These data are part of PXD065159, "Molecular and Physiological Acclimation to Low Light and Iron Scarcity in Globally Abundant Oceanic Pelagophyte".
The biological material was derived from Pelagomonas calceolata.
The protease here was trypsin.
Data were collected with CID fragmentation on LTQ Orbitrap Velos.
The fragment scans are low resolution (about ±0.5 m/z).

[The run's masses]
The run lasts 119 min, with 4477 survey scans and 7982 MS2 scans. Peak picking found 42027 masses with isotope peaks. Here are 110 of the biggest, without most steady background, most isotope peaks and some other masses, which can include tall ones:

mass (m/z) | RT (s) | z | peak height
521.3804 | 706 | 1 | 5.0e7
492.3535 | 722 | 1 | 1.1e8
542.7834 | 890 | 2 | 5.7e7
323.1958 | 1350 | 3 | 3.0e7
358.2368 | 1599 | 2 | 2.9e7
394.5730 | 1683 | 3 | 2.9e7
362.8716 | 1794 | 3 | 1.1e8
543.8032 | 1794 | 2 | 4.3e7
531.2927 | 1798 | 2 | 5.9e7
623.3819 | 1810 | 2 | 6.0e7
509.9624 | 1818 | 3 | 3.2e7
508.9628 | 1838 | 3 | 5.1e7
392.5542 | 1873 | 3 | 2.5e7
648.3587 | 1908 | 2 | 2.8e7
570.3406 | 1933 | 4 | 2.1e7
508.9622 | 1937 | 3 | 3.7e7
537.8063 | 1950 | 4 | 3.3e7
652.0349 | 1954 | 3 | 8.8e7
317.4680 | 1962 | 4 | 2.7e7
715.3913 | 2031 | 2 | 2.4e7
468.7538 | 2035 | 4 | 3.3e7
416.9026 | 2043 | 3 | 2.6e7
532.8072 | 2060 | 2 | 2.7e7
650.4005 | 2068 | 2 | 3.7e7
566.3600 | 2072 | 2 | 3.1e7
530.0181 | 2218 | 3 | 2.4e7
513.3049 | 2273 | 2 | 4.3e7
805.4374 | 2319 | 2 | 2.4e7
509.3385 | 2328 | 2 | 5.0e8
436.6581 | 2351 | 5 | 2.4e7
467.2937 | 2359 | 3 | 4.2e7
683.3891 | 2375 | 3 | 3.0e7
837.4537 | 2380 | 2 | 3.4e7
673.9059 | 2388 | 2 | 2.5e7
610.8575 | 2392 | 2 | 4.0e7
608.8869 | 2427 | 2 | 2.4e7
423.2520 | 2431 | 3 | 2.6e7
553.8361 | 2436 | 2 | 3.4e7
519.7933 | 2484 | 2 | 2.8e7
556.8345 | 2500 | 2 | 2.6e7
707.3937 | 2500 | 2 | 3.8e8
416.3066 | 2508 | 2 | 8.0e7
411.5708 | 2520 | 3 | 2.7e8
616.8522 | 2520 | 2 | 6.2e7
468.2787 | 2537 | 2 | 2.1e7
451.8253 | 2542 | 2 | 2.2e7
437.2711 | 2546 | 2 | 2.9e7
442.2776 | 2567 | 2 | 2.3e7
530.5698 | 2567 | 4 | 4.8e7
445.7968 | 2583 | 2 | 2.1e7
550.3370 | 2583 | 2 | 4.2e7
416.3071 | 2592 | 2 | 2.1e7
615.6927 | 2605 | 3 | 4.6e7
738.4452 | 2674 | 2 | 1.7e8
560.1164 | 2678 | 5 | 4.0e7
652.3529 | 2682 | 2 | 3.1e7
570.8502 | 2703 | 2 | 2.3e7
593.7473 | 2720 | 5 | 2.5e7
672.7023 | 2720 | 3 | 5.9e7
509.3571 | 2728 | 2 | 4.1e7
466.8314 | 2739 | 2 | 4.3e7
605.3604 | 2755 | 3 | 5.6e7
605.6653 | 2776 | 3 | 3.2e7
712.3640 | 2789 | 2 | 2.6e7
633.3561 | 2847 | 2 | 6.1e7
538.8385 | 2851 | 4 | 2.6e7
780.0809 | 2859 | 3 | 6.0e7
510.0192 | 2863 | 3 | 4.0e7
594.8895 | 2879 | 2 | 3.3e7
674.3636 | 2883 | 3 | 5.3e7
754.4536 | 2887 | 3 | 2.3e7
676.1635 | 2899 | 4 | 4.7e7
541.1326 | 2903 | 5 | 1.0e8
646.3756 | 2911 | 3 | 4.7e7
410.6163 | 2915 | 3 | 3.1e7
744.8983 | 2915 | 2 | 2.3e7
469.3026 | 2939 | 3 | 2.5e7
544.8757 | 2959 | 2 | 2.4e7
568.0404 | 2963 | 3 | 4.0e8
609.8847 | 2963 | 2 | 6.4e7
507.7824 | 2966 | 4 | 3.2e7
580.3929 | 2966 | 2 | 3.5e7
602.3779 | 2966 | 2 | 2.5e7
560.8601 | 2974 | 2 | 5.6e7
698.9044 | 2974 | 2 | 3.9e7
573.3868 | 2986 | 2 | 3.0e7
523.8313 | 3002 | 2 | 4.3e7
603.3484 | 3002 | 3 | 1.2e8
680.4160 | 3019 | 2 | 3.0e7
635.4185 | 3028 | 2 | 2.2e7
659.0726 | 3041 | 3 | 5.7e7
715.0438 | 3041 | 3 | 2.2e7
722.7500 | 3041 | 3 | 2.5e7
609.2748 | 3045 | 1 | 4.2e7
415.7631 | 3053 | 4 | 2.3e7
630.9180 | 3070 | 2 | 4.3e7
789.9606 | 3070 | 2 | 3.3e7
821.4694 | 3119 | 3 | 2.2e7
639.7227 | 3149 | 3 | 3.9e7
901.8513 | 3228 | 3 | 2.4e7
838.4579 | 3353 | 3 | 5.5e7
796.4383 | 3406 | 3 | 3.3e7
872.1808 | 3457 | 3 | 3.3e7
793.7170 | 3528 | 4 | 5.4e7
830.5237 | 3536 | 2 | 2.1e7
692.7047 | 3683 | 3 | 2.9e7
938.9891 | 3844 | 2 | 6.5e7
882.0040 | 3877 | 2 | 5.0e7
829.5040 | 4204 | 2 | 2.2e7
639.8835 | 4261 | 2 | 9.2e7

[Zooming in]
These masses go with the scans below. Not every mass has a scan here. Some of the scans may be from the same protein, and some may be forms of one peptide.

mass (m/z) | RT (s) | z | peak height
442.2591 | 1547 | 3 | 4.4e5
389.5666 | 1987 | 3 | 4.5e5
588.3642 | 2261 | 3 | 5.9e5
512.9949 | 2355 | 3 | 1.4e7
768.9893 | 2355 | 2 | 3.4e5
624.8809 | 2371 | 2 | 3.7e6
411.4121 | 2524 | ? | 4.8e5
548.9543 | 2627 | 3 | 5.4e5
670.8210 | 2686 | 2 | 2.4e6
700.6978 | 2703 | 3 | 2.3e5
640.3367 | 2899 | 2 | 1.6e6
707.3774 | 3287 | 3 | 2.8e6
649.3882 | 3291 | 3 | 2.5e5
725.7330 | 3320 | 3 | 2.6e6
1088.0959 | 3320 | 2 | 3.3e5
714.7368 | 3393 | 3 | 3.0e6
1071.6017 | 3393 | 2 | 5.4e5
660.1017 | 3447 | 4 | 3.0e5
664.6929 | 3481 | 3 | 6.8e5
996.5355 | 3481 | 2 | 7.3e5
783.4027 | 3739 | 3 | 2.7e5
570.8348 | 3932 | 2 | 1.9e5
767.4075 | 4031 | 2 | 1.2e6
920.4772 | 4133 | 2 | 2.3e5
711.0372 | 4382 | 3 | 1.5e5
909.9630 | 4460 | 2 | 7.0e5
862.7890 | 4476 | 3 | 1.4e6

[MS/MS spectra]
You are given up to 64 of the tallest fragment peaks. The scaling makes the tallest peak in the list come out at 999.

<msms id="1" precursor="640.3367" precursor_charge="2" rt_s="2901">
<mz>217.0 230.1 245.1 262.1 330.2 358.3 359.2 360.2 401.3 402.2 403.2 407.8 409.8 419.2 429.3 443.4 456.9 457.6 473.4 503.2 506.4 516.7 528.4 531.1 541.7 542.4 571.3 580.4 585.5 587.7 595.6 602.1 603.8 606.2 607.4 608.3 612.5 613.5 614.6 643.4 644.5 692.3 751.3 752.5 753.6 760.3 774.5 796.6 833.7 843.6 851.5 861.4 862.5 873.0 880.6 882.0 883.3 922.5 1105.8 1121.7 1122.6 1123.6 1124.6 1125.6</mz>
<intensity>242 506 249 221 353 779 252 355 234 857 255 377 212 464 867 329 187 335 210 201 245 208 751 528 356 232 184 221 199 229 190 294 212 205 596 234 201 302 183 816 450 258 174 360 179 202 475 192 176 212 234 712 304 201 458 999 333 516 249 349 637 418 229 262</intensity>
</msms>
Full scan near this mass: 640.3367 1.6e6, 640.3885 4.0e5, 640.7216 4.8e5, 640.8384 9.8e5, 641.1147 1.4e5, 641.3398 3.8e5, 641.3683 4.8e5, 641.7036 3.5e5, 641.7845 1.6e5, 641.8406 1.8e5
Putative peptide: [TMT6plex]-QAVDMSPFR, secure
From: Small ribosomal subunit protein uS7 domain-containing protein (PECAL_2P24180, A0A8J2SCV5)
Assignments: y3 (419.2) | y4 (506.4) | y6 (752.5) | y7 (851.5) | y8 (922.5) | b1 (358.3) | b2 (429.3) | b3 (528.4) | b4 (643.4) | b5 (774.5) | b6 (861.4) | a1 (330.2) | a2 (401.3) | b1 isotope (359.2) | b4 isotope (644.5) | y6 isotope (753.6) | b6 isotope (862.5)

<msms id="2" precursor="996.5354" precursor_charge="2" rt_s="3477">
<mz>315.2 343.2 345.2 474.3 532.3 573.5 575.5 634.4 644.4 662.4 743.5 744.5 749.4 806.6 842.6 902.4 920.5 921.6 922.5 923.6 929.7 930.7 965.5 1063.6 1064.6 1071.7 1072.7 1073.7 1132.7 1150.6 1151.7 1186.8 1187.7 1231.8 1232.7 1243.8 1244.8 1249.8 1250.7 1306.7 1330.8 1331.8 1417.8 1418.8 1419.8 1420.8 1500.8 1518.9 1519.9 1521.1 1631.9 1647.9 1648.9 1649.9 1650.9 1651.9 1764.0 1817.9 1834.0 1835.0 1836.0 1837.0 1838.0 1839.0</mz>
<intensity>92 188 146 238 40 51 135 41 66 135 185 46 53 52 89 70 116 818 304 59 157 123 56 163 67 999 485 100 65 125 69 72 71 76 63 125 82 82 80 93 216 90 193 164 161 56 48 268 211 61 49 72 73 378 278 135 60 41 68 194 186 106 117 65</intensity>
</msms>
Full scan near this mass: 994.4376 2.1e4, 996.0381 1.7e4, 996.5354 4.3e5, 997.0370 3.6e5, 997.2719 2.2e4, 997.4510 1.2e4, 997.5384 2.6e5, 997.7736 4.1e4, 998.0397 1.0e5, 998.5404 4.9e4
Putative peptide: [TMT6plex]-IMTSSGDAASVGIVEGLR, secure
From: ADP,ATP carrier protein (PECAL_5P21690, A0A8J2SW78)
Assignments: y3 (345.2) | y5 (573.5) | y7 (743.5) | y8 (842.6) | y9 (929.7) | y11 (1071.7) | y12 (1186.8) | y13 (1243.8) | y14 (1330.8) | y15 (1417.8) | y17 (1649.9) | b1 (343.2) | b3 (575.5) | b4 (662.4) | b5 (749.4) | b6 (806.6) | b7 (921.6) | b9 (1063.6) | b10 (1150.6) | b11 (1249.8) | b12 (1306.7) | b13 (1419.8) | b15 (1647.9) | b17 (1817.9) | y17-H2O (1631.9) | b4-H2O (644.4) | b10-H2O (1132.7) | b11-H2O (1231.8) | a1 (315.2) | a4 (634.4) | y4 or b2 (474.3) | y16 or b14 (1518.9) | y7 isotope (744.5) | b7 isotope (922.5) | b9 isotope (1064.6) | y11 isotope (1072.7) | b10 isotope (1151.7) | y13 isotope (1244.8) | b11 isotope (1250.7) | y14 isotope (1331.8) | y15 isotope (1418.8) | b13 isotope (1420.8) | b15 isotope (1648.9) | y17 isotope (1650.9)

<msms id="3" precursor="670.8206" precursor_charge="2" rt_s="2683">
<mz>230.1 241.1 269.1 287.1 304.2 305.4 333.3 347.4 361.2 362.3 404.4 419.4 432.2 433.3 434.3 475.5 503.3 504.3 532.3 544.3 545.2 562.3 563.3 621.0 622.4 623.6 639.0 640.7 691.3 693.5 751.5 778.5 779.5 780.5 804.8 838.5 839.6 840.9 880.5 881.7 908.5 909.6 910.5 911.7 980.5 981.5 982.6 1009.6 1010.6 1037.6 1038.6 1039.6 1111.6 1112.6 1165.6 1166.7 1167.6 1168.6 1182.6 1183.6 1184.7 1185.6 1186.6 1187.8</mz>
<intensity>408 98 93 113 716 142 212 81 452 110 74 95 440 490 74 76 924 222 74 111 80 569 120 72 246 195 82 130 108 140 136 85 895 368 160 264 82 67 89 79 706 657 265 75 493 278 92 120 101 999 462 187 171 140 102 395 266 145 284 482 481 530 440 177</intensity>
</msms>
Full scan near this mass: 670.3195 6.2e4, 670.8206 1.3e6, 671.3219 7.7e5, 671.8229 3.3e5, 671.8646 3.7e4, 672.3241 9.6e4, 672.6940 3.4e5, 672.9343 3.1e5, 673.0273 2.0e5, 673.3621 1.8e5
Putative peptide: [TMT6plex]-MAAFEEEER, secure
From: Uncharacterized protein (PCAL00307_LOCUS18500, A0A6S8XDT4)
Assignments: y2 (304.2) | y3 (433.3) | y4 (562.3) | y5 (691.3) | y6 (838.5) | y8 (980.5) | b1 (361.2) | b2 (432.2) | b3 (503.3) | b5 (779.5) | b6 (908.5) | b7 (1037.6) | b8 (1166.7) | y4-H2O (544.3) | a1 (333.3) | a2 (404.4) | a3 (475.5) | a5 (751.5) | a6 (880.5) | a7 (1009.6) | b1 isotope (362.3) | y3 isotope (434.3) | b3 isotope (504.3) | y4 isotope (563.3) | b5 isotope (780.5) | y6 isotope (839.6) | y8 isotope (981.5) | b7 isotope (1038.6) | b8 isotope (1167.6)

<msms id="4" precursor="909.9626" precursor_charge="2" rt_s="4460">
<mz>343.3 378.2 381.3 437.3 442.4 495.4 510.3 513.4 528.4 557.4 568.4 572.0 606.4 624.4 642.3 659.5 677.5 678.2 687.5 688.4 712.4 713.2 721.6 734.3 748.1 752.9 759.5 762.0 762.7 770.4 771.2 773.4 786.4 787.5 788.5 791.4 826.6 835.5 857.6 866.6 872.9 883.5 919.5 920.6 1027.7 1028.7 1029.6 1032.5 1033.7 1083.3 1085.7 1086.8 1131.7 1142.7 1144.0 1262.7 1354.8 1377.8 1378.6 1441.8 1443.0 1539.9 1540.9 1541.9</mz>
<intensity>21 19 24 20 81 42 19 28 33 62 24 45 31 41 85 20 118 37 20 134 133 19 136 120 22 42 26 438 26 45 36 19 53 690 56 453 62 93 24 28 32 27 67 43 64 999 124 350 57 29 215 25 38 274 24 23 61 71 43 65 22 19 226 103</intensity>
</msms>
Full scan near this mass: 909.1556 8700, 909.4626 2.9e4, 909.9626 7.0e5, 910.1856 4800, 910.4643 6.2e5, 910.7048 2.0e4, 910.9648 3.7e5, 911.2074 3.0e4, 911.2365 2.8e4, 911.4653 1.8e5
Putative peptide: [TMT6plex]-LVDMVLQGGPDSVEM, secure
From: C-CAP/cofactor C-like domain-containing protein (PECAL_6P17800, A0A8J2T3H8)
Assignments: y3 (378.2) | y6 (677.5) | y7 (734.3) | y8 (791.4) | y9 (919.5) | y10 (1032.5) | y11 (1131.7) | y12 (1262.7) | b1 (343.3) | b2 (442.4) | b3 (557.4) | b4 (688.4) | b5 (787.5) | b7 (1028.7) | b8 (1085.7) | b9 (1142.7) | b11 (1354.8) | b12 (1441.8) | b13 (1540.9) | y8-H2O (773.4) | b6-NH3 (883.5) | a5 (759.5) | b5 isotope (788.5) | y9 isotope (920.6) | b7 isotope (1029.6) | b8 isotope (1086.8) | b13 isotope (1541.9)

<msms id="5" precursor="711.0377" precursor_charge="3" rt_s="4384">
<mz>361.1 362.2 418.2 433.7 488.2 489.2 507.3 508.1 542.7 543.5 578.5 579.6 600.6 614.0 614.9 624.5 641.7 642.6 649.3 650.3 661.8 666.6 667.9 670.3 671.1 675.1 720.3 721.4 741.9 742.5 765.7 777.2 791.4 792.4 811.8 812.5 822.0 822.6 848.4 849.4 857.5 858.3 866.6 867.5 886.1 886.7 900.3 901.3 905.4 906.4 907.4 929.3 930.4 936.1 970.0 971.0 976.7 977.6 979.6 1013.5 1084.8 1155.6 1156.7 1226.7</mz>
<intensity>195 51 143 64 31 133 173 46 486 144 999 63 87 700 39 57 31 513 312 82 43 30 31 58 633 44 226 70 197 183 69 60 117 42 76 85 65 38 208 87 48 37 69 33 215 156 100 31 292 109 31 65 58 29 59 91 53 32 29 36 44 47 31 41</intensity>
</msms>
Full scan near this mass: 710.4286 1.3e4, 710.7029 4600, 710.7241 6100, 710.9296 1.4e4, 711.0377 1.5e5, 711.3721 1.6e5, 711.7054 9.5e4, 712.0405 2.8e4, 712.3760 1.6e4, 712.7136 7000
Putative peptide: [TMT6plex]-FFTQLFAAAGGAAC[Carbamidomethyl]AGSVR, secure
From: ADP,ATP carrier protein (PECAL_5P21690, A0A8J2SW78)
Assignments: y3 (361.1) | y4 (418.2) | y5 (489.2) | y6 (649.3) | y7 (720.3) | y8 (791.4) | y9 (848.4) | y10 (905.4) | b5 (866.6) | b6 (1013.5) | b7^2 (542.7) | b8 (1155.6) | b8^2 (578.5) | b9 (1226.7) | b9^2 (614.0) | b10^2 (642.6) | b11^2 (671.1) | b13^2 (741.9) | b14^2 (822.0) | b15^2 (857.5) | b16^2 (886.1) | b18-H2O^2 (970.0) | b6^2 or b2-NH3 (507.3) | y3 isotope (362.2) | y6 isotope (650.3) | y7 isotope (721.4) | y8 isotope (792.4) | b5 isotope (867.5) | y10 isotope (906.4) | b8 isotope (1156.7)

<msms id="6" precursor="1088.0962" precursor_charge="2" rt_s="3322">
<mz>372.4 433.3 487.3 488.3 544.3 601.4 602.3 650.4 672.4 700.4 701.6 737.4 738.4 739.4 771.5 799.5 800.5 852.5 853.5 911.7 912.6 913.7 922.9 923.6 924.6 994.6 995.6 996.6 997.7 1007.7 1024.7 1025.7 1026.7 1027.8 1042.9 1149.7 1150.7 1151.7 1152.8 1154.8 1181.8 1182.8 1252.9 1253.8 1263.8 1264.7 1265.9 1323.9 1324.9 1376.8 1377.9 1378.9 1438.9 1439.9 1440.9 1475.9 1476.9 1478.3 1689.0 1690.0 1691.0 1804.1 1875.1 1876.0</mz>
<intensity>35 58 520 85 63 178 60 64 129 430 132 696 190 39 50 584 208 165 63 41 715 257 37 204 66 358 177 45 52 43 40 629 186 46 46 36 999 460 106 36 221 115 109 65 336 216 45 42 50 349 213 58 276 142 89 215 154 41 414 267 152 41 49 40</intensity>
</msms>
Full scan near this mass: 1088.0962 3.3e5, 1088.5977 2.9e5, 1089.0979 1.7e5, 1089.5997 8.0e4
Putative peptide: [TMT6plex]-AADGGVVLIGVAADSGC[Carbamidomethyl]GK[TMT6plex], secure
From: Phosphoribulokinase (PECAL_6P13310, A0A8J2X7C9)
Assignments: y2 (433.3) | y4 (650.4) | y5 (737.4) | y6 (852.5) | y7 (923.6) | y8 (994.6) | y10 (1150.7) | y11 (1263.8) | y12 (1376.8) | y13 (1475.9) | y16 (1689.0) | y17 (1804.1) | y18 (1875.1) | b2 (372.4) | b3 (487.3) | b4 (544.3) | b5 (601.4) | b6 (700.4) | b7 (799.5) | b8 (912.6) | b9 (1025.7) | b11 (1181.8) | b12 (1252.9) | b13 (1323.9) | b14 (1438.9) | b9-H2O (1007.7) | a6 (672.4) | a7 (771.5) | a9 (997.7) | b3 isotope (488.3) | b5 isotope (602.3) | b6 isotope (701.6) | y5 isotope (738.4) | b7 isotope (800.5) | y6 isotope (853.5) | b8 isotope (913.7) | y7 isotope (924.6) | y8 isotope (995.6) | b9 isotope (1026.7) | y10 isotope (1151.7) | b11 isotope (1182.8) | b12 isotope (1253.8) | y11 isotope (1264.7) | y12 isotope (1377.9) | b14 isotope (1439.9) | y13 isotope (1476.9) | y16 isotope (1690.0) | y18 isotope (1876.0)

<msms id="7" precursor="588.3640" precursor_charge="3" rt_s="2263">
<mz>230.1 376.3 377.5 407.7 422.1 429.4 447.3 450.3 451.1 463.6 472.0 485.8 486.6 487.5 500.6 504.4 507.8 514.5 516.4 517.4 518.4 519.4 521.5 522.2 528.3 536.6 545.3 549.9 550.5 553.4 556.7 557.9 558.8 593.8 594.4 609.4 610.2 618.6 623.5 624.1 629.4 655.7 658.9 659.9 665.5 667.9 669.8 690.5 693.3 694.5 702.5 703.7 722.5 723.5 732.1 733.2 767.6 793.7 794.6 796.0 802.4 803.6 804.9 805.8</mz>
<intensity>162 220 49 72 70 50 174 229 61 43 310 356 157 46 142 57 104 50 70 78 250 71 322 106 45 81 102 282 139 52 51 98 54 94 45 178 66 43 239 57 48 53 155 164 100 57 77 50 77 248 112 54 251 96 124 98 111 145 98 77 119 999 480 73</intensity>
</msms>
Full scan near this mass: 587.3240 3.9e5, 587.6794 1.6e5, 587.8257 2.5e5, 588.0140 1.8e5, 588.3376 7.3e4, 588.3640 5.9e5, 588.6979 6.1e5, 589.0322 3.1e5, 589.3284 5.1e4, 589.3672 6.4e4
Putative peptide: [TMT6plex]-K[TMT6plex]GPTGAAGFAAK[TMT6plex], secure
From: PPIase cyclophilin-type domain-containing protein (PECAL_6P06410, A0A8J2T0H6)
Assignments: y1 (376.3) | y2 (447.3) | y3 (518.4) | y4 (665.5) | y5 (722.5) | b5^2 (450.3) | b6^2 (485.8) | b7^2 (521.5) | b8^2 (549.9) | b9^2 (623.5) | b10^2 (658.9) | b11^2 (694.5) | y2-H2O (429.4) | y3 isotope (519.4)

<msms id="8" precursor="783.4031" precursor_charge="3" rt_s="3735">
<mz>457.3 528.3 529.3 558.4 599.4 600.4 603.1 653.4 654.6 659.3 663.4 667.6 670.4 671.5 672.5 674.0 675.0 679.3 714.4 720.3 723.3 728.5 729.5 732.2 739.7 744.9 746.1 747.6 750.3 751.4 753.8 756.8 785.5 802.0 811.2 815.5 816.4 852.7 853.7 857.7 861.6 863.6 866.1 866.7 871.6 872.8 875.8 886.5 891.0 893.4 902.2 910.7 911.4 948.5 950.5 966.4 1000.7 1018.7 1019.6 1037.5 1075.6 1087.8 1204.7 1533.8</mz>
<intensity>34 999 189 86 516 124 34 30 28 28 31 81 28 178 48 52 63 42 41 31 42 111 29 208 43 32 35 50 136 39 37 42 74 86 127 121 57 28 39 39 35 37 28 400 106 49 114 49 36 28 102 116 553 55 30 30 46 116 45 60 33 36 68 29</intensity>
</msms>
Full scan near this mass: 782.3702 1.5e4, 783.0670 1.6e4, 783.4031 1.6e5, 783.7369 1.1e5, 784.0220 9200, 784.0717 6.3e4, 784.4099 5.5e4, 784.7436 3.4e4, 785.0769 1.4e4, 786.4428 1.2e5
Putative peptide: [TMT6plex]-NLTLLSFGEEEASEAPQQR, secure
From: PPIase cyclophilin-type domain-containing protein (PECAL_6P06410, A0A8J2T0H6)
Assignments: y4 (528.3) | y5 (599.4) | y6 (728.5) | y7 (815.5) | y8 (886.5) | b2 (457.3) | b3 (558.4) | b4 (671.5) | b6 (871.6) | b7 (1018.7) | b8 (1075.6) | b9 (1204.7) | b10^2 (667.6) | b11^2 (732.2) | b12 (1533.8) | b13^2 (811.2) | b14^2 (875.8) | b15^2 (911.4) | b18^2 (1087.8) | b4-H2O (653.4) | b7-H2O (1000.7) | b13-H2O^2 (802.0) | b14-H2O^2 (866.7) | b15-H2O^2 (902.2) | b16-H2O^2 (950.5) | y4 isotope (529.3) | y5 isotope (600.4) | b4 isotope (672.5) | y6 isotope (729.5) | y7 isotope (816.4) | b6 isotope (872.8) | b7 isotope (1019.6)

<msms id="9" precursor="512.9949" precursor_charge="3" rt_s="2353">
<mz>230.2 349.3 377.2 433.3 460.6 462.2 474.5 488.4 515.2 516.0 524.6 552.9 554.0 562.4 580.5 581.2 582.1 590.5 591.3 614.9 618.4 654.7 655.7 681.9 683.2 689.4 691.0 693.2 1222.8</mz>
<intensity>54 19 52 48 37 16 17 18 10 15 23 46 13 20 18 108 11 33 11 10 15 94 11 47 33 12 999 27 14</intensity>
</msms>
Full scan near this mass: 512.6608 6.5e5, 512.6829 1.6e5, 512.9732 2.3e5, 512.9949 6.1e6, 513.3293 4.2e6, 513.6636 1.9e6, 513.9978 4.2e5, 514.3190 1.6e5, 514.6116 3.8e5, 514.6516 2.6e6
Putative peptide: [TMT6plex]-FIQK[TMT6plex]EGK[TMT6plex], secure
From: Phosphoribulokinase (PECAL_6P13310, A0A8J2X7C9)
Assignments: y2 (433.3) | y3 (562.4) | y4^2 (460.6) | y5^2 (524.6) | b1 (377.2) | b5^2 (552.9) | a3 (590.5) | y6^2 or b6^2 (581.2)

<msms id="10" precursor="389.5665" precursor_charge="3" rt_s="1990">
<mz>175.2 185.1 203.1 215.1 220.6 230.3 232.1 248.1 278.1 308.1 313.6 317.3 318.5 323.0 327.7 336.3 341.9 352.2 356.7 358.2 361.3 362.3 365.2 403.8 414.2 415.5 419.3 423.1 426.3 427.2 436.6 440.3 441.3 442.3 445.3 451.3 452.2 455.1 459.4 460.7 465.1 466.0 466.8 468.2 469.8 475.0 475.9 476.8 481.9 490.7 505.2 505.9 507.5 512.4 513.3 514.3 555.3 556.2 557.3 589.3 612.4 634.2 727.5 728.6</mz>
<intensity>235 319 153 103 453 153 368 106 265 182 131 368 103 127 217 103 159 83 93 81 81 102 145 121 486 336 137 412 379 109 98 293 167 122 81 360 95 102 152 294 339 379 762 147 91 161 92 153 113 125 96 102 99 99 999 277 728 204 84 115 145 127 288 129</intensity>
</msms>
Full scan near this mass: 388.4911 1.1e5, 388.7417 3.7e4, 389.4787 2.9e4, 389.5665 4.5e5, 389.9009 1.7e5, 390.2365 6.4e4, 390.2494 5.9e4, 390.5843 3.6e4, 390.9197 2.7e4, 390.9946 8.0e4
Putative peptide: [TMT6plex]-IAVVDAHGR, secure
From: Anaphase-promoting complex subunit 4 WD40 domain-containing protein (PECAL_3P07250, A0A8J2SMR2)
Assignments: y1 (175.2) | y2 (232.1) | y4 (440.3) | y4^2 (220.6) | y5 (555.3) | y5^2 (278.1) | y6^2 (327.7) | b2 (414.2) | b3 (513.3) | b4 (612.4) | b5 (727.5) | b7^2 (468.2) | y2-NH3 (215.1) | b3 isotope (514.3) | y5 isotope (556.2) | b5 isotope (728.6)

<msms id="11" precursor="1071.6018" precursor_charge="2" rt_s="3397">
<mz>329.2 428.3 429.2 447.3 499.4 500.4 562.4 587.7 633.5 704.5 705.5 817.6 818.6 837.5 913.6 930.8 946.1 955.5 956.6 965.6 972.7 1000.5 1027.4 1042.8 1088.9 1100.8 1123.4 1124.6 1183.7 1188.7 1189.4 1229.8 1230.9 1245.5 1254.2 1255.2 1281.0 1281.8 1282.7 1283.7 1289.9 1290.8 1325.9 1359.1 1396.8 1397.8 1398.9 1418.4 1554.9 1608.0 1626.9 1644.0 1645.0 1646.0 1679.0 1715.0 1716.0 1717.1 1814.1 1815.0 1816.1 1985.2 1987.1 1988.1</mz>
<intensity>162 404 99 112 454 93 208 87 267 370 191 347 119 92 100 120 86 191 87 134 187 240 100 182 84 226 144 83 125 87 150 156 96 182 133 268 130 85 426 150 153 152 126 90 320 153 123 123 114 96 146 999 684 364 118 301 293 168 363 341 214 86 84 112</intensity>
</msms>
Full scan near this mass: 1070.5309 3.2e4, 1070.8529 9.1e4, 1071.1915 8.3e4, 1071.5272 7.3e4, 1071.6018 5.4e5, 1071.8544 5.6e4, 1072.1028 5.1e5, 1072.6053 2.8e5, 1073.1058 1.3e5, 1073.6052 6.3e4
Putative peptide: [TMT6plex]-VVAPSTEEQASLLLATQR, probable
From: W2 domain-containing protein (PECAL_6P11520, A0A8J2T1S9)
Assignments: y9 (972.7) | y10 (1100.8) | y11 (1229.8) | y15 (1644.0) | y16 (1715.0) | y17 (1814.1) | b2 (428.3) | b3 (499.4) | b7 (913.6) | b8 (1042.8) | b13 (1554.9) | y15-NH3 (1626.9) | b2 isotope (429.2) | b3 isotope (500.4) | y11 isotope (1230.9) | y15 isotope (1645.0) | y16 isotope (1716.0) | y17 isotope (1815.0)

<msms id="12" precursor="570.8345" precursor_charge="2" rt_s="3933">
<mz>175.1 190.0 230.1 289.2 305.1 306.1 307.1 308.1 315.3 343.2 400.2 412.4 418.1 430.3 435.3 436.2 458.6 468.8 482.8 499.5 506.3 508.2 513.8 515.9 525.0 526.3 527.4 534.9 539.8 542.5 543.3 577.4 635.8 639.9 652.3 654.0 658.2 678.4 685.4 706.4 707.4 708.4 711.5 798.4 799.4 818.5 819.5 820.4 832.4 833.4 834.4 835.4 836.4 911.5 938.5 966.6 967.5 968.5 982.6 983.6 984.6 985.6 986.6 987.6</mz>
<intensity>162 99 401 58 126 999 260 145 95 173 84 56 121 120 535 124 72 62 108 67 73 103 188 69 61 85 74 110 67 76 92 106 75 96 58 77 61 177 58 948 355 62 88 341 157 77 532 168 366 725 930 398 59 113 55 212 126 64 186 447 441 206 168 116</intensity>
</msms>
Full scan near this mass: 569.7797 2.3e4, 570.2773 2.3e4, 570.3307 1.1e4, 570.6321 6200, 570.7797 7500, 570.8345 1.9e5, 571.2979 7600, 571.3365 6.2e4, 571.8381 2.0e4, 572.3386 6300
Putative peptide: [TMT6plex]-LSFELFR, secure
From: Uncharacterized protein (PCAL00307_LOCUS3427, A0A7S3ZMF9)
Assignments: y1 (175.1) | y3 (435.3) | y5 (711.5) | y6 (798.4) | y6^2 (400.2) | b1 (343.2) | b2 (430.3) | b3 (577.4) | b4 (706.4) | b5 (819.5) | b6 (966.6) | y2-NH3 (305.1) | b2-H2O (412.4) | a1 (315.3) | a4 (678.4) | a6 (938.5) | y3 isotope (436.2) | b4 isotope (707.4) | y6 isotope (799.4) | b5 isotope (820.4) | b6 isotope (967.5)

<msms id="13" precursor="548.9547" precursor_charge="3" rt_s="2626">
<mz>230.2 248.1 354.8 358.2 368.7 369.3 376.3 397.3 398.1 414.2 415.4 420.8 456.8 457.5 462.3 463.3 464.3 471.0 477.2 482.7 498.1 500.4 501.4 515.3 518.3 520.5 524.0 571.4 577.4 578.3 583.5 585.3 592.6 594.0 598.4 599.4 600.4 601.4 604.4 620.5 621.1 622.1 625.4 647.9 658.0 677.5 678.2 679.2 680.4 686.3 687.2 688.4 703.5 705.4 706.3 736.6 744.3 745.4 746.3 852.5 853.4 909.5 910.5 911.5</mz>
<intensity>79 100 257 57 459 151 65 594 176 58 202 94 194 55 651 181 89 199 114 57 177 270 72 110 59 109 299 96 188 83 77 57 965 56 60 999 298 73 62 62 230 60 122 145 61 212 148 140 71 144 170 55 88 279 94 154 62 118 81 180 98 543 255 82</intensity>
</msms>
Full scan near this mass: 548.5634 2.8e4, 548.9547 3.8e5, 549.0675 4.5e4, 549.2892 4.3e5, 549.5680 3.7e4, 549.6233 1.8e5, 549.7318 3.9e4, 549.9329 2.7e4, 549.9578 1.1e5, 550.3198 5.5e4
Putative peptide: [TMT6plex]-QGIAHGFQDMGVR, secure
From: Inosine-5'-monophosphate dehydrogenase (PCAL00307_LOCUS10265, A0A7S3ZV33)
Assignments: y4 (462.3) | y5 (577.4) | y6 (705.4) | y7 (852.5) | y8 (909.5) | y9^2 (524.0) | b1 (358.2) | b2 (415.4) | b4 (599.4) | b5 (736.6) | b5^2 (368.7) | b7^2 (471.0) | b9^2 (592.6) | b10^2 (658.0) | b11^2 (686.3) | b9-H2O^2 (583.5) | b11-H2O^2 (677.5) | a3 (500.4) | a4 (571.4) | b6^2 or b2-H2O (397.3) | y4 isotope (463.3) | y5 isotope (578.3) | b4 isotope (600.4) | y6 isotope (706.3) | y7 isotope (853.4) | y8 isotope (910.5)

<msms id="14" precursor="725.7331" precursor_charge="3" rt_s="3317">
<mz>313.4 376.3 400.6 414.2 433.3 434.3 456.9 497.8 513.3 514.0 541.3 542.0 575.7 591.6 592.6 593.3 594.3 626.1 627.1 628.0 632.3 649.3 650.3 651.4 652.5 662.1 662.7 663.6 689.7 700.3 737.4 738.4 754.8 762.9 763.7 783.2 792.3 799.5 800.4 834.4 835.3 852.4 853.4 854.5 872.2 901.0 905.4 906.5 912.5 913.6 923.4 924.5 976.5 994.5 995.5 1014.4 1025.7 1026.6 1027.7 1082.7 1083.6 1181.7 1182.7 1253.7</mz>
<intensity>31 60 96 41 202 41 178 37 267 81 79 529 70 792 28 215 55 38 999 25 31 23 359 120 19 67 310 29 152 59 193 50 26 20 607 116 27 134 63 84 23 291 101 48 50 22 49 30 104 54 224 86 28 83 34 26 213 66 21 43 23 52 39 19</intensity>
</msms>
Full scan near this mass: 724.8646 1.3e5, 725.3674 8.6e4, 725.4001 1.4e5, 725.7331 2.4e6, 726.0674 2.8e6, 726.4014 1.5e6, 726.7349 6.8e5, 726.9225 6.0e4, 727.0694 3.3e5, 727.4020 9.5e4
The same neutral mass as scan 6, at another charge and at about the same time. Recurring here: scan 6's b9, b11, y2, y4, y5, y6, y7 and y8.
Putative peptide: [TMT6plex]-AADGGVVLIGVAADSGC[Carbamidomethyl]GK[TMT6plex], secure
From: Phosphoribulokinase (PECAL_6P13310, A0A8J2X7C9)
Assignments: y1 (376.3) | y2 (433.3) | y3 (593.3) | y4 (650.3) | y5 (737.4) | y6 (852.4) | y7 (923.4) | y8 (994.5) | y8^2 (497.8) | y10^2 (575.7) | b6 (700.3) | b7 (799.5) | b8 (912.5) | b8^2 (456.9) | b9 (1025.7) | b9^2 (513.3) | b10 (1082.7) | b10^2 (542.0) | b11 (1181.7) | b11^2 (591.6) | b12^2 (627.1) | b13^2 (662.7) | b15^2 (763.7) | y6-H2O (834.4) | y7-H2O (905.4) | y8-H2O (976.5) | b16-H2O^2 (783.2) | y2 isotope (434.3) | y3 isotope (594.3) | y4 isotope (651.4) | b7 isotope (800.4) | y6 isotope (853.4) | y7-H2O isotope (906.5) | b8 isotope (913.6) | y7 isotope (924.5) | y8 isotope (995.5) | b9 isotope (1026.6) | b10 isotope (1083.6) | b11 isotope (1182.7)

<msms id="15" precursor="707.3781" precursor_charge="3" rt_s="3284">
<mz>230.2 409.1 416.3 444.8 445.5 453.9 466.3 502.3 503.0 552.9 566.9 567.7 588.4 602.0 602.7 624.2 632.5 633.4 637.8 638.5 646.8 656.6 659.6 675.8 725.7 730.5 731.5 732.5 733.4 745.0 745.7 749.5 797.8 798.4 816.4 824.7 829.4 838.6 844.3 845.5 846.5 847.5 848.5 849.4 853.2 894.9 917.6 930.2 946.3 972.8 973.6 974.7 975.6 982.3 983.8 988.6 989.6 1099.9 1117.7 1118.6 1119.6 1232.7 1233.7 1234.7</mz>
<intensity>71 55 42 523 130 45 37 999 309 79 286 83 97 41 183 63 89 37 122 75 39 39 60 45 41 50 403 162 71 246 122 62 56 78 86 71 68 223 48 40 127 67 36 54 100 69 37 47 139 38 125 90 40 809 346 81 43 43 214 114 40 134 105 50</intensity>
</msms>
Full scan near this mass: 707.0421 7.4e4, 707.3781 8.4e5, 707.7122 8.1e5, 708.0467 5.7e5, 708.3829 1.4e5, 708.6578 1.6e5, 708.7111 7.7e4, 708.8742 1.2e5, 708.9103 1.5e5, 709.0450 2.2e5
Putative peptide: [TMT6plex]-WK[TMT6plex]DDEAADVWIASR, secure
From: Subtilisin (PCAL00307_LOCUS687, A0A7S4E2N3)
Assignments: y5 (632.5) | y6 (731.5) | y7 (846.5) | y8 (917.6) | y9 (988.6) | y10 (1117.7) | y11 (1232.7) | y13^2 (853.2) | b1 (416.3) | b3^2 (444.8) | b4^2 (502.3) | b5^2 (566.9) | b6^2 (602.7) | b7^2 (637.8) | b9^2 (745.0) | b12^2 (930.2) | b13^2 (973.6) | y5 isotope (633.4) | y6 isotope (732.5) | y7 isotope (847.5) | y9 isotope (989.6) | y10 isotope (1118.6) | y11 isotope (1233.7)

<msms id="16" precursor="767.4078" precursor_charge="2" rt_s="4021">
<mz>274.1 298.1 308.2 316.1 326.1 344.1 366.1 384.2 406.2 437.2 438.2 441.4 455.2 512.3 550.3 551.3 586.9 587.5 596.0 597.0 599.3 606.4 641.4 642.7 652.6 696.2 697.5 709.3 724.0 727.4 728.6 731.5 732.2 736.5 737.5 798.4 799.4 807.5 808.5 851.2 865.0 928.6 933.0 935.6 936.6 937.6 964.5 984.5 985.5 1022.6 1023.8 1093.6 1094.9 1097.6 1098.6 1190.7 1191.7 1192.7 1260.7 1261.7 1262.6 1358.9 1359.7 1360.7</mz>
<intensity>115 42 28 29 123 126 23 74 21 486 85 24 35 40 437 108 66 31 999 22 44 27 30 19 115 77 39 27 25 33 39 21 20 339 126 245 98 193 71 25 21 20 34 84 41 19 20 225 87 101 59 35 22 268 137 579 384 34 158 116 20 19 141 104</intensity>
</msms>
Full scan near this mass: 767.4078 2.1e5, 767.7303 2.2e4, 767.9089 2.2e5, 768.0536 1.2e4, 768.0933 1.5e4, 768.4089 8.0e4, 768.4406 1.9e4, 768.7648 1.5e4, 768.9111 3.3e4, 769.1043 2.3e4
Putative peptide: [Acetyl]-TSLPASQAWLYVR, secure
From: Ribosomal eL28/Mak16 domain-containing protein (PCAL00307_LOCUS20110, A0A6S8Y1B1)
Assignments: y2 (274.1) | y3 (437.2) | y4 (550.3) | y5 (736.5) | y6 (807.5) | y7 (935.6) | y8 (1022.6) | y9 (1093.6) | y10 (1190.7) | y10^2 (596.0) | y11^2 (652.6) | b3 (344.1) | b4 (441.4) | b5 (512.3) | b6 (599.3) | b7 (727.4) | b8 (798.4) | b9 (984.5) | b10 (1097.6) | b11 (1260.7) | b12 (1359.7) | y10-H2O^2 (586.9) | b3-H2O (326.1) | b7-H2O (709.3) | a3 (316.1) | y3 isotope (438.2) | y4 isotope (551.3) | y5 isotope (737.5) | b8 isotope (799.4) | y6 isotope (808.5) | y7 isotope (936.6) | b9 isotope (985.5) | y8 isotope (1023.8) | b10 isotope (1098.6) | y10 isotope (1191.7) | b11 isotope (1261.7) | b12 isotope (1360.7)

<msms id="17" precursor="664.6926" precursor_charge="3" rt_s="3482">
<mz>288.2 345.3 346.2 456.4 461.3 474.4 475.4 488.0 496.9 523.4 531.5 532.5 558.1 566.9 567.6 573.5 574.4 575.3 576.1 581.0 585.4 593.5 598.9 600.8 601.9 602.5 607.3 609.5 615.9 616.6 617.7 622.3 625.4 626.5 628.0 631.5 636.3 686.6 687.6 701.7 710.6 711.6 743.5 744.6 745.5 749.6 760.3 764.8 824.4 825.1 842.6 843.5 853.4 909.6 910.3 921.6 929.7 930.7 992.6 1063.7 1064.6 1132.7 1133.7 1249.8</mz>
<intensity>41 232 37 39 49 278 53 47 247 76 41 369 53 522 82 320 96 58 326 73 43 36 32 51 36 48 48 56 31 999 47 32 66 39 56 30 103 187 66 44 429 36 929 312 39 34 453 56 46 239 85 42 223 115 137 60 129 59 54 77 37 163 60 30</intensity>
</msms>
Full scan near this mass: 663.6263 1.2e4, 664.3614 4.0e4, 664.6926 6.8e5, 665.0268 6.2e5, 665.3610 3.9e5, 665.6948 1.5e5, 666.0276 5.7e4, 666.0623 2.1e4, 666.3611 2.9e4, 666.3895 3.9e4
Same neutral mass as scan 2, at another charge and at about the same time. Shared peaks include scan 2's b7, b9, b11, y3, y5, y7, y8 and y9.
Putative peptide: [TMT6plex]-IMTSSGDAASVGIVEGLR, secure
From: ADP,ATP carrier protein (PECAL_5P21690, A0A8J2SW78)
Assignments: y3 (345.3) | y5 (573.5) | y6 (686.6) | y7 (743.5) | y8 (842.6) | y9 (929.7) | y13^2 (622.3) | b5 (749.6) | b7 (921.6) | b8 (992.6) | b8^2 (496.9) | b9 (1063.7) | b9^2 (532.5) | b10^2 (576.1) | b11 (1249.8) | b11^2 (625.4) | b13^2 (710.6) | b16^2 (853.4) | b17^2 (909.6) | b9-H2O^2 (523.4) | b10-H2O (1132.7) | b10-H2O^2 (566.9) | b11-H2O^2 (616.6) | y4 or b2 (474.4) | b14^2 or y16^2 (760.3) | y5 isotope (574.4) | y6 isotope (687.6) | y7 isotope (744.6) | y8 isotope (843.5) | y9 isotope (930.7) | b9 isotope (1064.6) | b10-H2O isotope (1133.7)

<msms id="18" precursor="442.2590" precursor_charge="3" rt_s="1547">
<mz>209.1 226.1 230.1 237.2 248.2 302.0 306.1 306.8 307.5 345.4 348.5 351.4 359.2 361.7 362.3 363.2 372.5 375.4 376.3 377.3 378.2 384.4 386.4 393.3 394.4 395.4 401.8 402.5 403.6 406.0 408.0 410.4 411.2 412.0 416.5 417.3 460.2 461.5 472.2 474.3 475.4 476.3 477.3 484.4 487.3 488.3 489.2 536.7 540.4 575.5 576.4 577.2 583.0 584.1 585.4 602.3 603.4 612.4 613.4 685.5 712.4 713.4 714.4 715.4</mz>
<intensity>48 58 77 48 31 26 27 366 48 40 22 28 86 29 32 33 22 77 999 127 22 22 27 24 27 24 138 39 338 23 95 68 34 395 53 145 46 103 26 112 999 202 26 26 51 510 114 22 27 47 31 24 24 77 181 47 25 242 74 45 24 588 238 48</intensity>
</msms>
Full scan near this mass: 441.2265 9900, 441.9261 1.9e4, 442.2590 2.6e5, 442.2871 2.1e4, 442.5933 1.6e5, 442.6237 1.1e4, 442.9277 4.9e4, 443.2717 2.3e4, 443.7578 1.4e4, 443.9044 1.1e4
Putative peptide: [TMT6plex]-EEPQHVK[TMT6plex], secure
From: W2 domain-containing protein (PECAL_6P11520, A0A8J2T1S9)
Assignments: y1 (376.3) | y2 (475.4) | y3 (612.4) | y3^2 (306.8) | b1 (359.2) | b2 (488.3) | b3 (585.4) | b4 (713.4) | a2 (460.2) | y1 isotope (377.3) | y2 isotope (476.3) | b2 isotope (489.2) | y3 isotope (613.4) | b4 isotope (714.4)

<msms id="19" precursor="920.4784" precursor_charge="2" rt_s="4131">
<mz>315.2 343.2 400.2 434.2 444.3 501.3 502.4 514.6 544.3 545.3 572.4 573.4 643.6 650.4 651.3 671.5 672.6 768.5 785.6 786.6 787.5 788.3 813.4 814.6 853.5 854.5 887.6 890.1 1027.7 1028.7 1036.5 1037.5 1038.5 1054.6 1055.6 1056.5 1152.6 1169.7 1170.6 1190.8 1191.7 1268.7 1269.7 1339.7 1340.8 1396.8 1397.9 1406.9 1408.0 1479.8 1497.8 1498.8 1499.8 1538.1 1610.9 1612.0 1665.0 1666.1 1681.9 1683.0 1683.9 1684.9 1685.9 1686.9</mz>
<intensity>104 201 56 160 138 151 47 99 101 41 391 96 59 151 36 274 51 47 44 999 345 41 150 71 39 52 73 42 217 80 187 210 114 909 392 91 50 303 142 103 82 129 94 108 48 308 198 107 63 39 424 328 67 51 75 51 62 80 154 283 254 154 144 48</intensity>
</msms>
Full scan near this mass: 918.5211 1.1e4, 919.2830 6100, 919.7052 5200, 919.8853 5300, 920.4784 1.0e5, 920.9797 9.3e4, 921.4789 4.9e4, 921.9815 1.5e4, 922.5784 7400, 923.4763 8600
Putative peptide: [TMT6plex]-LTGAVDQLYSEMAGR, secure
From: Large ribosomal subunit protein eL20 domain-containing protein (PCAL00307_LOCUS1896, A0A7S3ZKT9)
Assignments: y4 (434.2) | y6 (650.4) | y7 (813.4) | y9 (1054.6) | y10 (1169.7) | y11 (1268.7) | y12 (1339.7) | y13 (1396.8) | y14 (1497.8) | b1 (343.2) | b2 (444.3) | b3 (501.3) | b4 (572.4) | b5 (671.5) | b6 (786.6) | b8 (1027.7) | b9 (1190.8) | b11 (1406.9) | y9-H2O (1036.5) | y9-NH3 (1037.5) | y10-NH3 (1152.6) | y14-H2O (1479.8) | b6-H2O (768.5) | a1 (315.2) | a5 (643.6) | b3 isotope (502.4) | b4 isotope (573.4) | y6 isotope (651.3) | b5 isotope (672.6) | b6 isotope (787.5) | b8 isotope (1028.7) | y9-NH3 isotope (1038.5) | y9 isotope (1055.6) | y10 isotope (1170.6) | b9 isotope (1191.7) | y11 isotope (1269.7) | y12 isotope (1340.8) | y13 isotope (1397.9) | b11 isotope (1408.0) | y14 isotope (1498.8)

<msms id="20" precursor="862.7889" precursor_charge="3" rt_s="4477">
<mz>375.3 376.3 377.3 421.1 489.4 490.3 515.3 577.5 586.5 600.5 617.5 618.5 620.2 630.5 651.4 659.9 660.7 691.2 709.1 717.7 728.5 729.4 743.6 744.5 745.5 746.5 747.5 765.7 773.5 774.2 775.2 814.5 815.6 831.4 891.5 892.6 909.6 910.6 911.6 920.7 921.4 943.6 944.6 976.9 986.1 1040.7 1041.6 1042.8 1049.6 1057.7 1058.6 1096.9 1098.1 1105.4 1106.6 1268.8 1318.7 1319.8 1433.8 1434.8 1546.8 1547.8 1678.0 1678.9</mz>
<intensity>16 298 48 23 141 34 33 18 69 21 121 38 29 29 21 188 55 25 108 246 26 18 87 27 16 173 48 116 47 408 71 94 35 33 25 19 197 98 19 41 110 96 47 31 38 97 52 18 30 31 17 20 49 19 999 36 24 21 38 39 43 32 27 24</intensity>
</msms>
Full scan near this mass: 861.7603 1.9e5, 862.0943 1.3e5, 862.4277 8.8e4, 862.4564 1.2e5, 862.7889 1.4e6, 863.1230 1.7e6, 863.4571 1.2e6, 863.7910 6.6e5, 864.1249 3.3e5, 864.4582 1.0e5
Putative peptide: [TMT6plex]-TALDLAENNFDLMYEQLK[TMT6plex], secure
From: Phosphoribulokinase (PECAL_6P13310, A0A8J2X7C9)
Assignments: y1 (376.3) | y2 (489.4) | y3 (617.5) | y4 (746.5) | y5 (909.6) | y6 (1040.7) | y8 (1268.8) | y10^2 (765.7) | b3 (515.3) | b4 (630.5) | b5 (743.6) | b6 (814.5) | b7 (943.6) | b8 (1057.7) | b9^2 (586.5) | b10 (1318.7) | b10^2 (659.9) | b11 (1433.8) | b11^2 (717.7) | b12 (1546.8) | b12^2 (774.2) | b13 (1678.0) | b14^2 (921.4) | b16^2 (1049.6) | y3-NH3 (600.5) | y4-H2O (728.5) | y5-H2O (891.5) | y1 isotope (377.3) | y2 isotope (490.3) | y3 isotope (618.5) | b5 isotope (744.5) | y4 isotope (747.5) | b6 isotope (815.6) | y5 isotope (910.6) | b7 isotope (944.6) | y6 isotope (1041.6) | b8 isotope (1058.6) | b10 isotope (1319.8) | b11 isotope (1434.8) | b12 isotope (1547.8) | b13 isotope (1678.9)

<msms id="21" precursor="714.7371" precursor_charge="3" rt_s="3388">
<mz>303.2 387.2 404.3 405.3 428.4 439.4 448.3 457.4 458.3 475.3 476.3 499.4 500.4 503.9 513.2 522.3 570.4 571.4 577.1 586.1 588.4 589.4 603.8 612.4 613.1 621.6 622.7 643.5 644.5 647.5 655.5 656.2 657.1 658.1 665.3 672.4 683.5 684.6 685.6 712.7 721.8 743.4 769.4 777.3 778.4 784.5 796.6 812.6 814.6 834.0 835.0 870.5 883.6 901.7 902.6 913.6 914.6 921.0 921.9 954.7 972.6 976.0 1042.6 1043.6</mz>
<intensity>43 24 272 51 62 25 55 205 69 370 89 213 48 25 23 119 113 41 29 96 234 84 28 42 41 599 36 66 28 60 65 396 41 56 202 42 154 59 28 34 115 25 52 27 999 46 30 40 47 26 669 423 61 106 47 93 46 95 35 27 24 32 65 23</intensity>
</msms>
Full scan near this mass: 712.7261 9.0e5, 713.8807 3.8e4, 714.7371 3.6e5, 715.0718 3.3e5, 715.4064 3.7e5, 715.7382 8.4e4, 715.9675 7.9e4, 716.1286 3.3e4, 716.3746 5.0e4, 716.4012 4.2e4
The same neutral mass as scan 11, in a different charge state and at about the same time. The peaks in common include that scan's b2, b3, b7, b8 and y9.
Putative peptide: [TMT6plex]-VVAPSTEEQASLLLATQR, secure
From: W2 domain-containing protein (PECAL_6P11520, A0A8J2T1S9)
Assignments: y2 (303.2) | y3 (404.3) | y4 (475.3) | y5 (588.4) | y7 (814.6) | y8 (901.7) | y9 (972.6) | b2 (428.4) | b3 (499.4) | b5 (683.5) | b6 (784.5) | b7 (913.6) | b8 (1042.6) | b9^2 (586.1) | b10^2 (621.6) | b13^2 (778.4) | b16^2 (921.0) | y3-NH3 (387.2) | y5-H2O (570.4) | y7-H2O (796.6) | y8-H2O (883.6) | b11-H2O^2 (656.2) | y4-H2O or b7^2 (457.4) | b11^2 or b5-H2O (665.3) | y3 isotope (405.3) | y4 isotope (476.3) | b3 isotope (500.4) | y5 isotope (589.4) | y8 isotope (902.6) | b7 isotope (914.6) | b8 isotope (1043.6)

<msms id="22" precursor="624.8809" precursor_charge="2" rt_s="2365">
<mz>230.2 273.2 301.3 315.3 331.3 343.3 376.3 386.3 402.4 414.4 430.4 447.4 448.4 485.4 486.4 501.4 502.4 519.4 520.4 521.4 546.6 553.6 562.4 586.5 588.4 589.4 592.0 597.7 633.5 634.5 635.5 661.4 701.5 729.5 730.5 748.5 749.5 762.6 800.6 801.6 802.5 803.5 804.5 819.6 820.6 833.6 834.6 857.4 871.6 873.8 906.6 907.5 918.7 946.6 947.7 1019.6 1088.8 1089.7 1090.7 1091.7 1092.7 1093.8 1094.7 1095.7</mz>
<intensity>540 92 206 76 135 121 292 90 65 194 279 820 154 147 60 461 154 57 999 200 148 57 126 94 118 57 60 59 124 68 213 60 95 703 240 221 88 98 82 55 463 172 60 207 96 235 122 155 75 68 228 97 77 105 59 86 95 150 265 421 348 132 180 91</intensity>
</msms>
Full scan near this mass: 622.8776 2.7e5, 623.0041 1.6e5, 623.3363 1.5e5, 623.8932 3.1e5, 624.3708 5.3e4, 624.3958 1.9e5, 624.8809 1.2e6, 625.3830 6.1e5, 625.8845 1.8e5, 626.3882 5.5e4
Putative peptide: [TMT6plex]-ISASVDAK[TMT6plex], secure
From: Cathepsin propeptide inhibitor domain-containing protein (PCAL00307_LOCUS8104, A0A7S4E6I3)
Assignments: y1 (376.3) | y2 (447.4) | y3 (562.4) | y4 (661.4) | y4^2 (331.3) | y5 (748.5) | y6 (819.6) | y7 (906.6) | b1 (343.3) | b2 (430.4) | b3 (501.4) | b4 (588.4) | b6 (802.5) | a1 (315.3) | a2 (402.4) | y2 isotope (448.4) | b3 isotope (502.4) | b4 isotope (589.4) | y5 isotope (749.5) | b6 isotope (803.5) | y6 isotope (820.6) | y7 isotope (907.5)

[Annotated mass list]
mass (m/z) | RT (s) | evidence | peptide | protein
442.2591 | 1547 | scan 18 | [TMT6plex]-EEPQHVK[TMT6plex] | W2 domain-containing protein (A0A8J2T1S9)
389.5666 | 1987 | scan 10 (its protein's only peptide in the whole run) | [TMT6plex]-IAVVDAHGR | Anaphase-promoting complex subunit 4 WD40 domain-containing protein (A0A8J2SMR2) (rests on one peptide)
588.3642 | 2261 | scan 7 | [TMT6plex]-K[TMT6plex]GPTGAAGFAAK[TMT6plex] | PPIase cyclophilin-type domain-containing protein (A0A8J2T0H6)
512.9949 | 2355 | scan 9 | [TMT6plex]-FIQK[TMT6plex]EGK[TMT6plex] | Phosphoribulokinase (A0A8J2X7C9)
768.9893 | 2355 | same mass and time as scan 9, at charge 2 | [TMT6plex]-FIQK[TMT6plex]EGK[TMT6plex] | Phosphoribulokinase (A0A8J2X7C9)
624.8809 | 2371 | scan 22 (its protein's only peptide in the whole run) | [TMT6plex]-ISASVDAK[TMT6plex] | Cathepsin propeptide inhibitor domain-containing protein (A0A7S4E6I3) (rests on one peptide)
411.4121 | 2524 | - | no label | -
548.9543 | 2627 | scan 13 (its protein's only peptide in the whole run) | [TMT6plex]-QGIAHGFQDMGVR | Inosine-5'-monophosphate dehydrogenase (A0A7S3ZV33) (rests on one peptide)
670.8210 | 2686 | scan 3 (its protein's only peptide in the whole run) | [TMT6plex]-MAAFEEEER | Uncharacterized protein (A0A6S8XDT4) (rests on one peptide)
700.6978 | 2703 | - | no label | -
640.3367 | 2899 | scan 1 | [TMT6plex]-QAVDMSPFR | Small ribosomal subunit protein uS7 domain-containing protein (A0A8J2SCV5)
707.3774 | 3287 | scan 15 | [TMT6plex]-WK[TMT6plex]DDEAADVWIASR | Subtilisin (A0A7S4E2N3)
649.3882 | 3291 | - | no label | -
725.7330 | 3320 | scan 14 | [TMT6plex]-AADGGVVLIGVAADSGC[Carbamidomethyl]GK[TMT6plex] | Phosphoribulokinase (A0A8J2X7C9)
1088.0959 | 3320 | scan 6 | [TMT6plex]-AADGGVVLIGVAADSGC[Carbamidomethyl]GK[TMT6plex] | Phosphoribulokinase (A0A8J2X7C9)
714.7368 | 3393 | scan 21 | [TMT6plex]-VVAPSTEEQASLLLATQR | W2 domain-containing protein (A0A8J2T1S9)
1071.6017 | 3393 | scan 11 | [TMT6plex]-VVAPSTEEQASLLLATQR | W2 domain-containing protein (A0A8J2T1S9)
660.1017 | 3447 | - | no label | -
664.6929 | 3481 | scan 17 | [TMT6plex]-IMTSSGDAASVGIVEGLR | ADP,ATP carrier protein (A0A8J2SW78)
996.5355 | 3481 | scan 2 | [TMT6plex]-IMTSSGDAASVGIVEGLR | ADP,ATP carrier protein (A0A8J2SW78)
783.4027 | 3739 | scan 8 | [TMT6plex]-NLTLLSFGEEEASEAPQQR | PPIase cyclophilin-type domain-containing protein (A0A8J2T0H6)
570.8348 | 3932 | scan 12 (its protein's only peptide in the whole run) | [TMT6plex]-LSFELFR | Uncharacterized protein (A0A7S3ZMF9) (rests on one peptide)
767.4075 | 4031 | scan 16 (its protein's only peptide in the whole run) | [Acetyl]-TSLPASQAWLYVR | Ribosomal eL28/Mak16 domain-containing protein (A0A6S8Y1B1) (rests on one peptide)
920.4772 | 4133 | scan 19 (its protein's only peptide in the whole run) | [TMT6plex]-LTGAVDQLYSEMAGR | Large ribosomal subunit protein eL20 domain-containing protein (A0A7S3ZKT9) (rests on one peptide)
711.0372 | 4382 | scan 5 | [TMT6plex]-FFTQLFAAAGGAAC[Carbamidomethyl]AGSVR | ADP,ATP carrier protein (A0A8J2SW78)
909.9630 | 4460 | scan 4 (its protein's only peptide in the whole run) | [TMT6plex]-LVDMVLQGGPDSVEM | C-CAP/cofactor C-like domain-containing protein (A0A8J2T3H8) (rests on one peptide)
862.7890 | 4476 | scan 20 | [TMT6plex]-TALDLAENNFDLMYEQLK[TMT6plex] | Phosphoribulokinase (A0A8J2X7C9)

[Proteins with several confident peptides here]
- Scans 2, 5 and 17: 2 peptides of ADP,ATP carrier protein (PECAL_5P21690, A0A8J2SW78). These scans cover residues 137-155 and 251-268 of its 313 residues.
- Scans 6, 9, 14 and 20: 3 peptides of Phosphoribulokinase (PECAL_6P13310, A0A8J2X7C9). These scans cover residues 38-56, 116-133 and 261-267 of its 412 residues.
- Scans 7 and 8: 2 peptides of PPIase cyclophilin-type domain-containing protein (PECAL_6P06410, A0A8J2T0H6). These scans cover residues 199-217 and 272-283 of its 741 residues.
- Scans 11, 18 and 21: 2 peptides of W2 domain-containing protein (PECAL_6P11520, A0A8J2T1S9). These scans cover residues 251-257 and 373-390 of its 486 residues.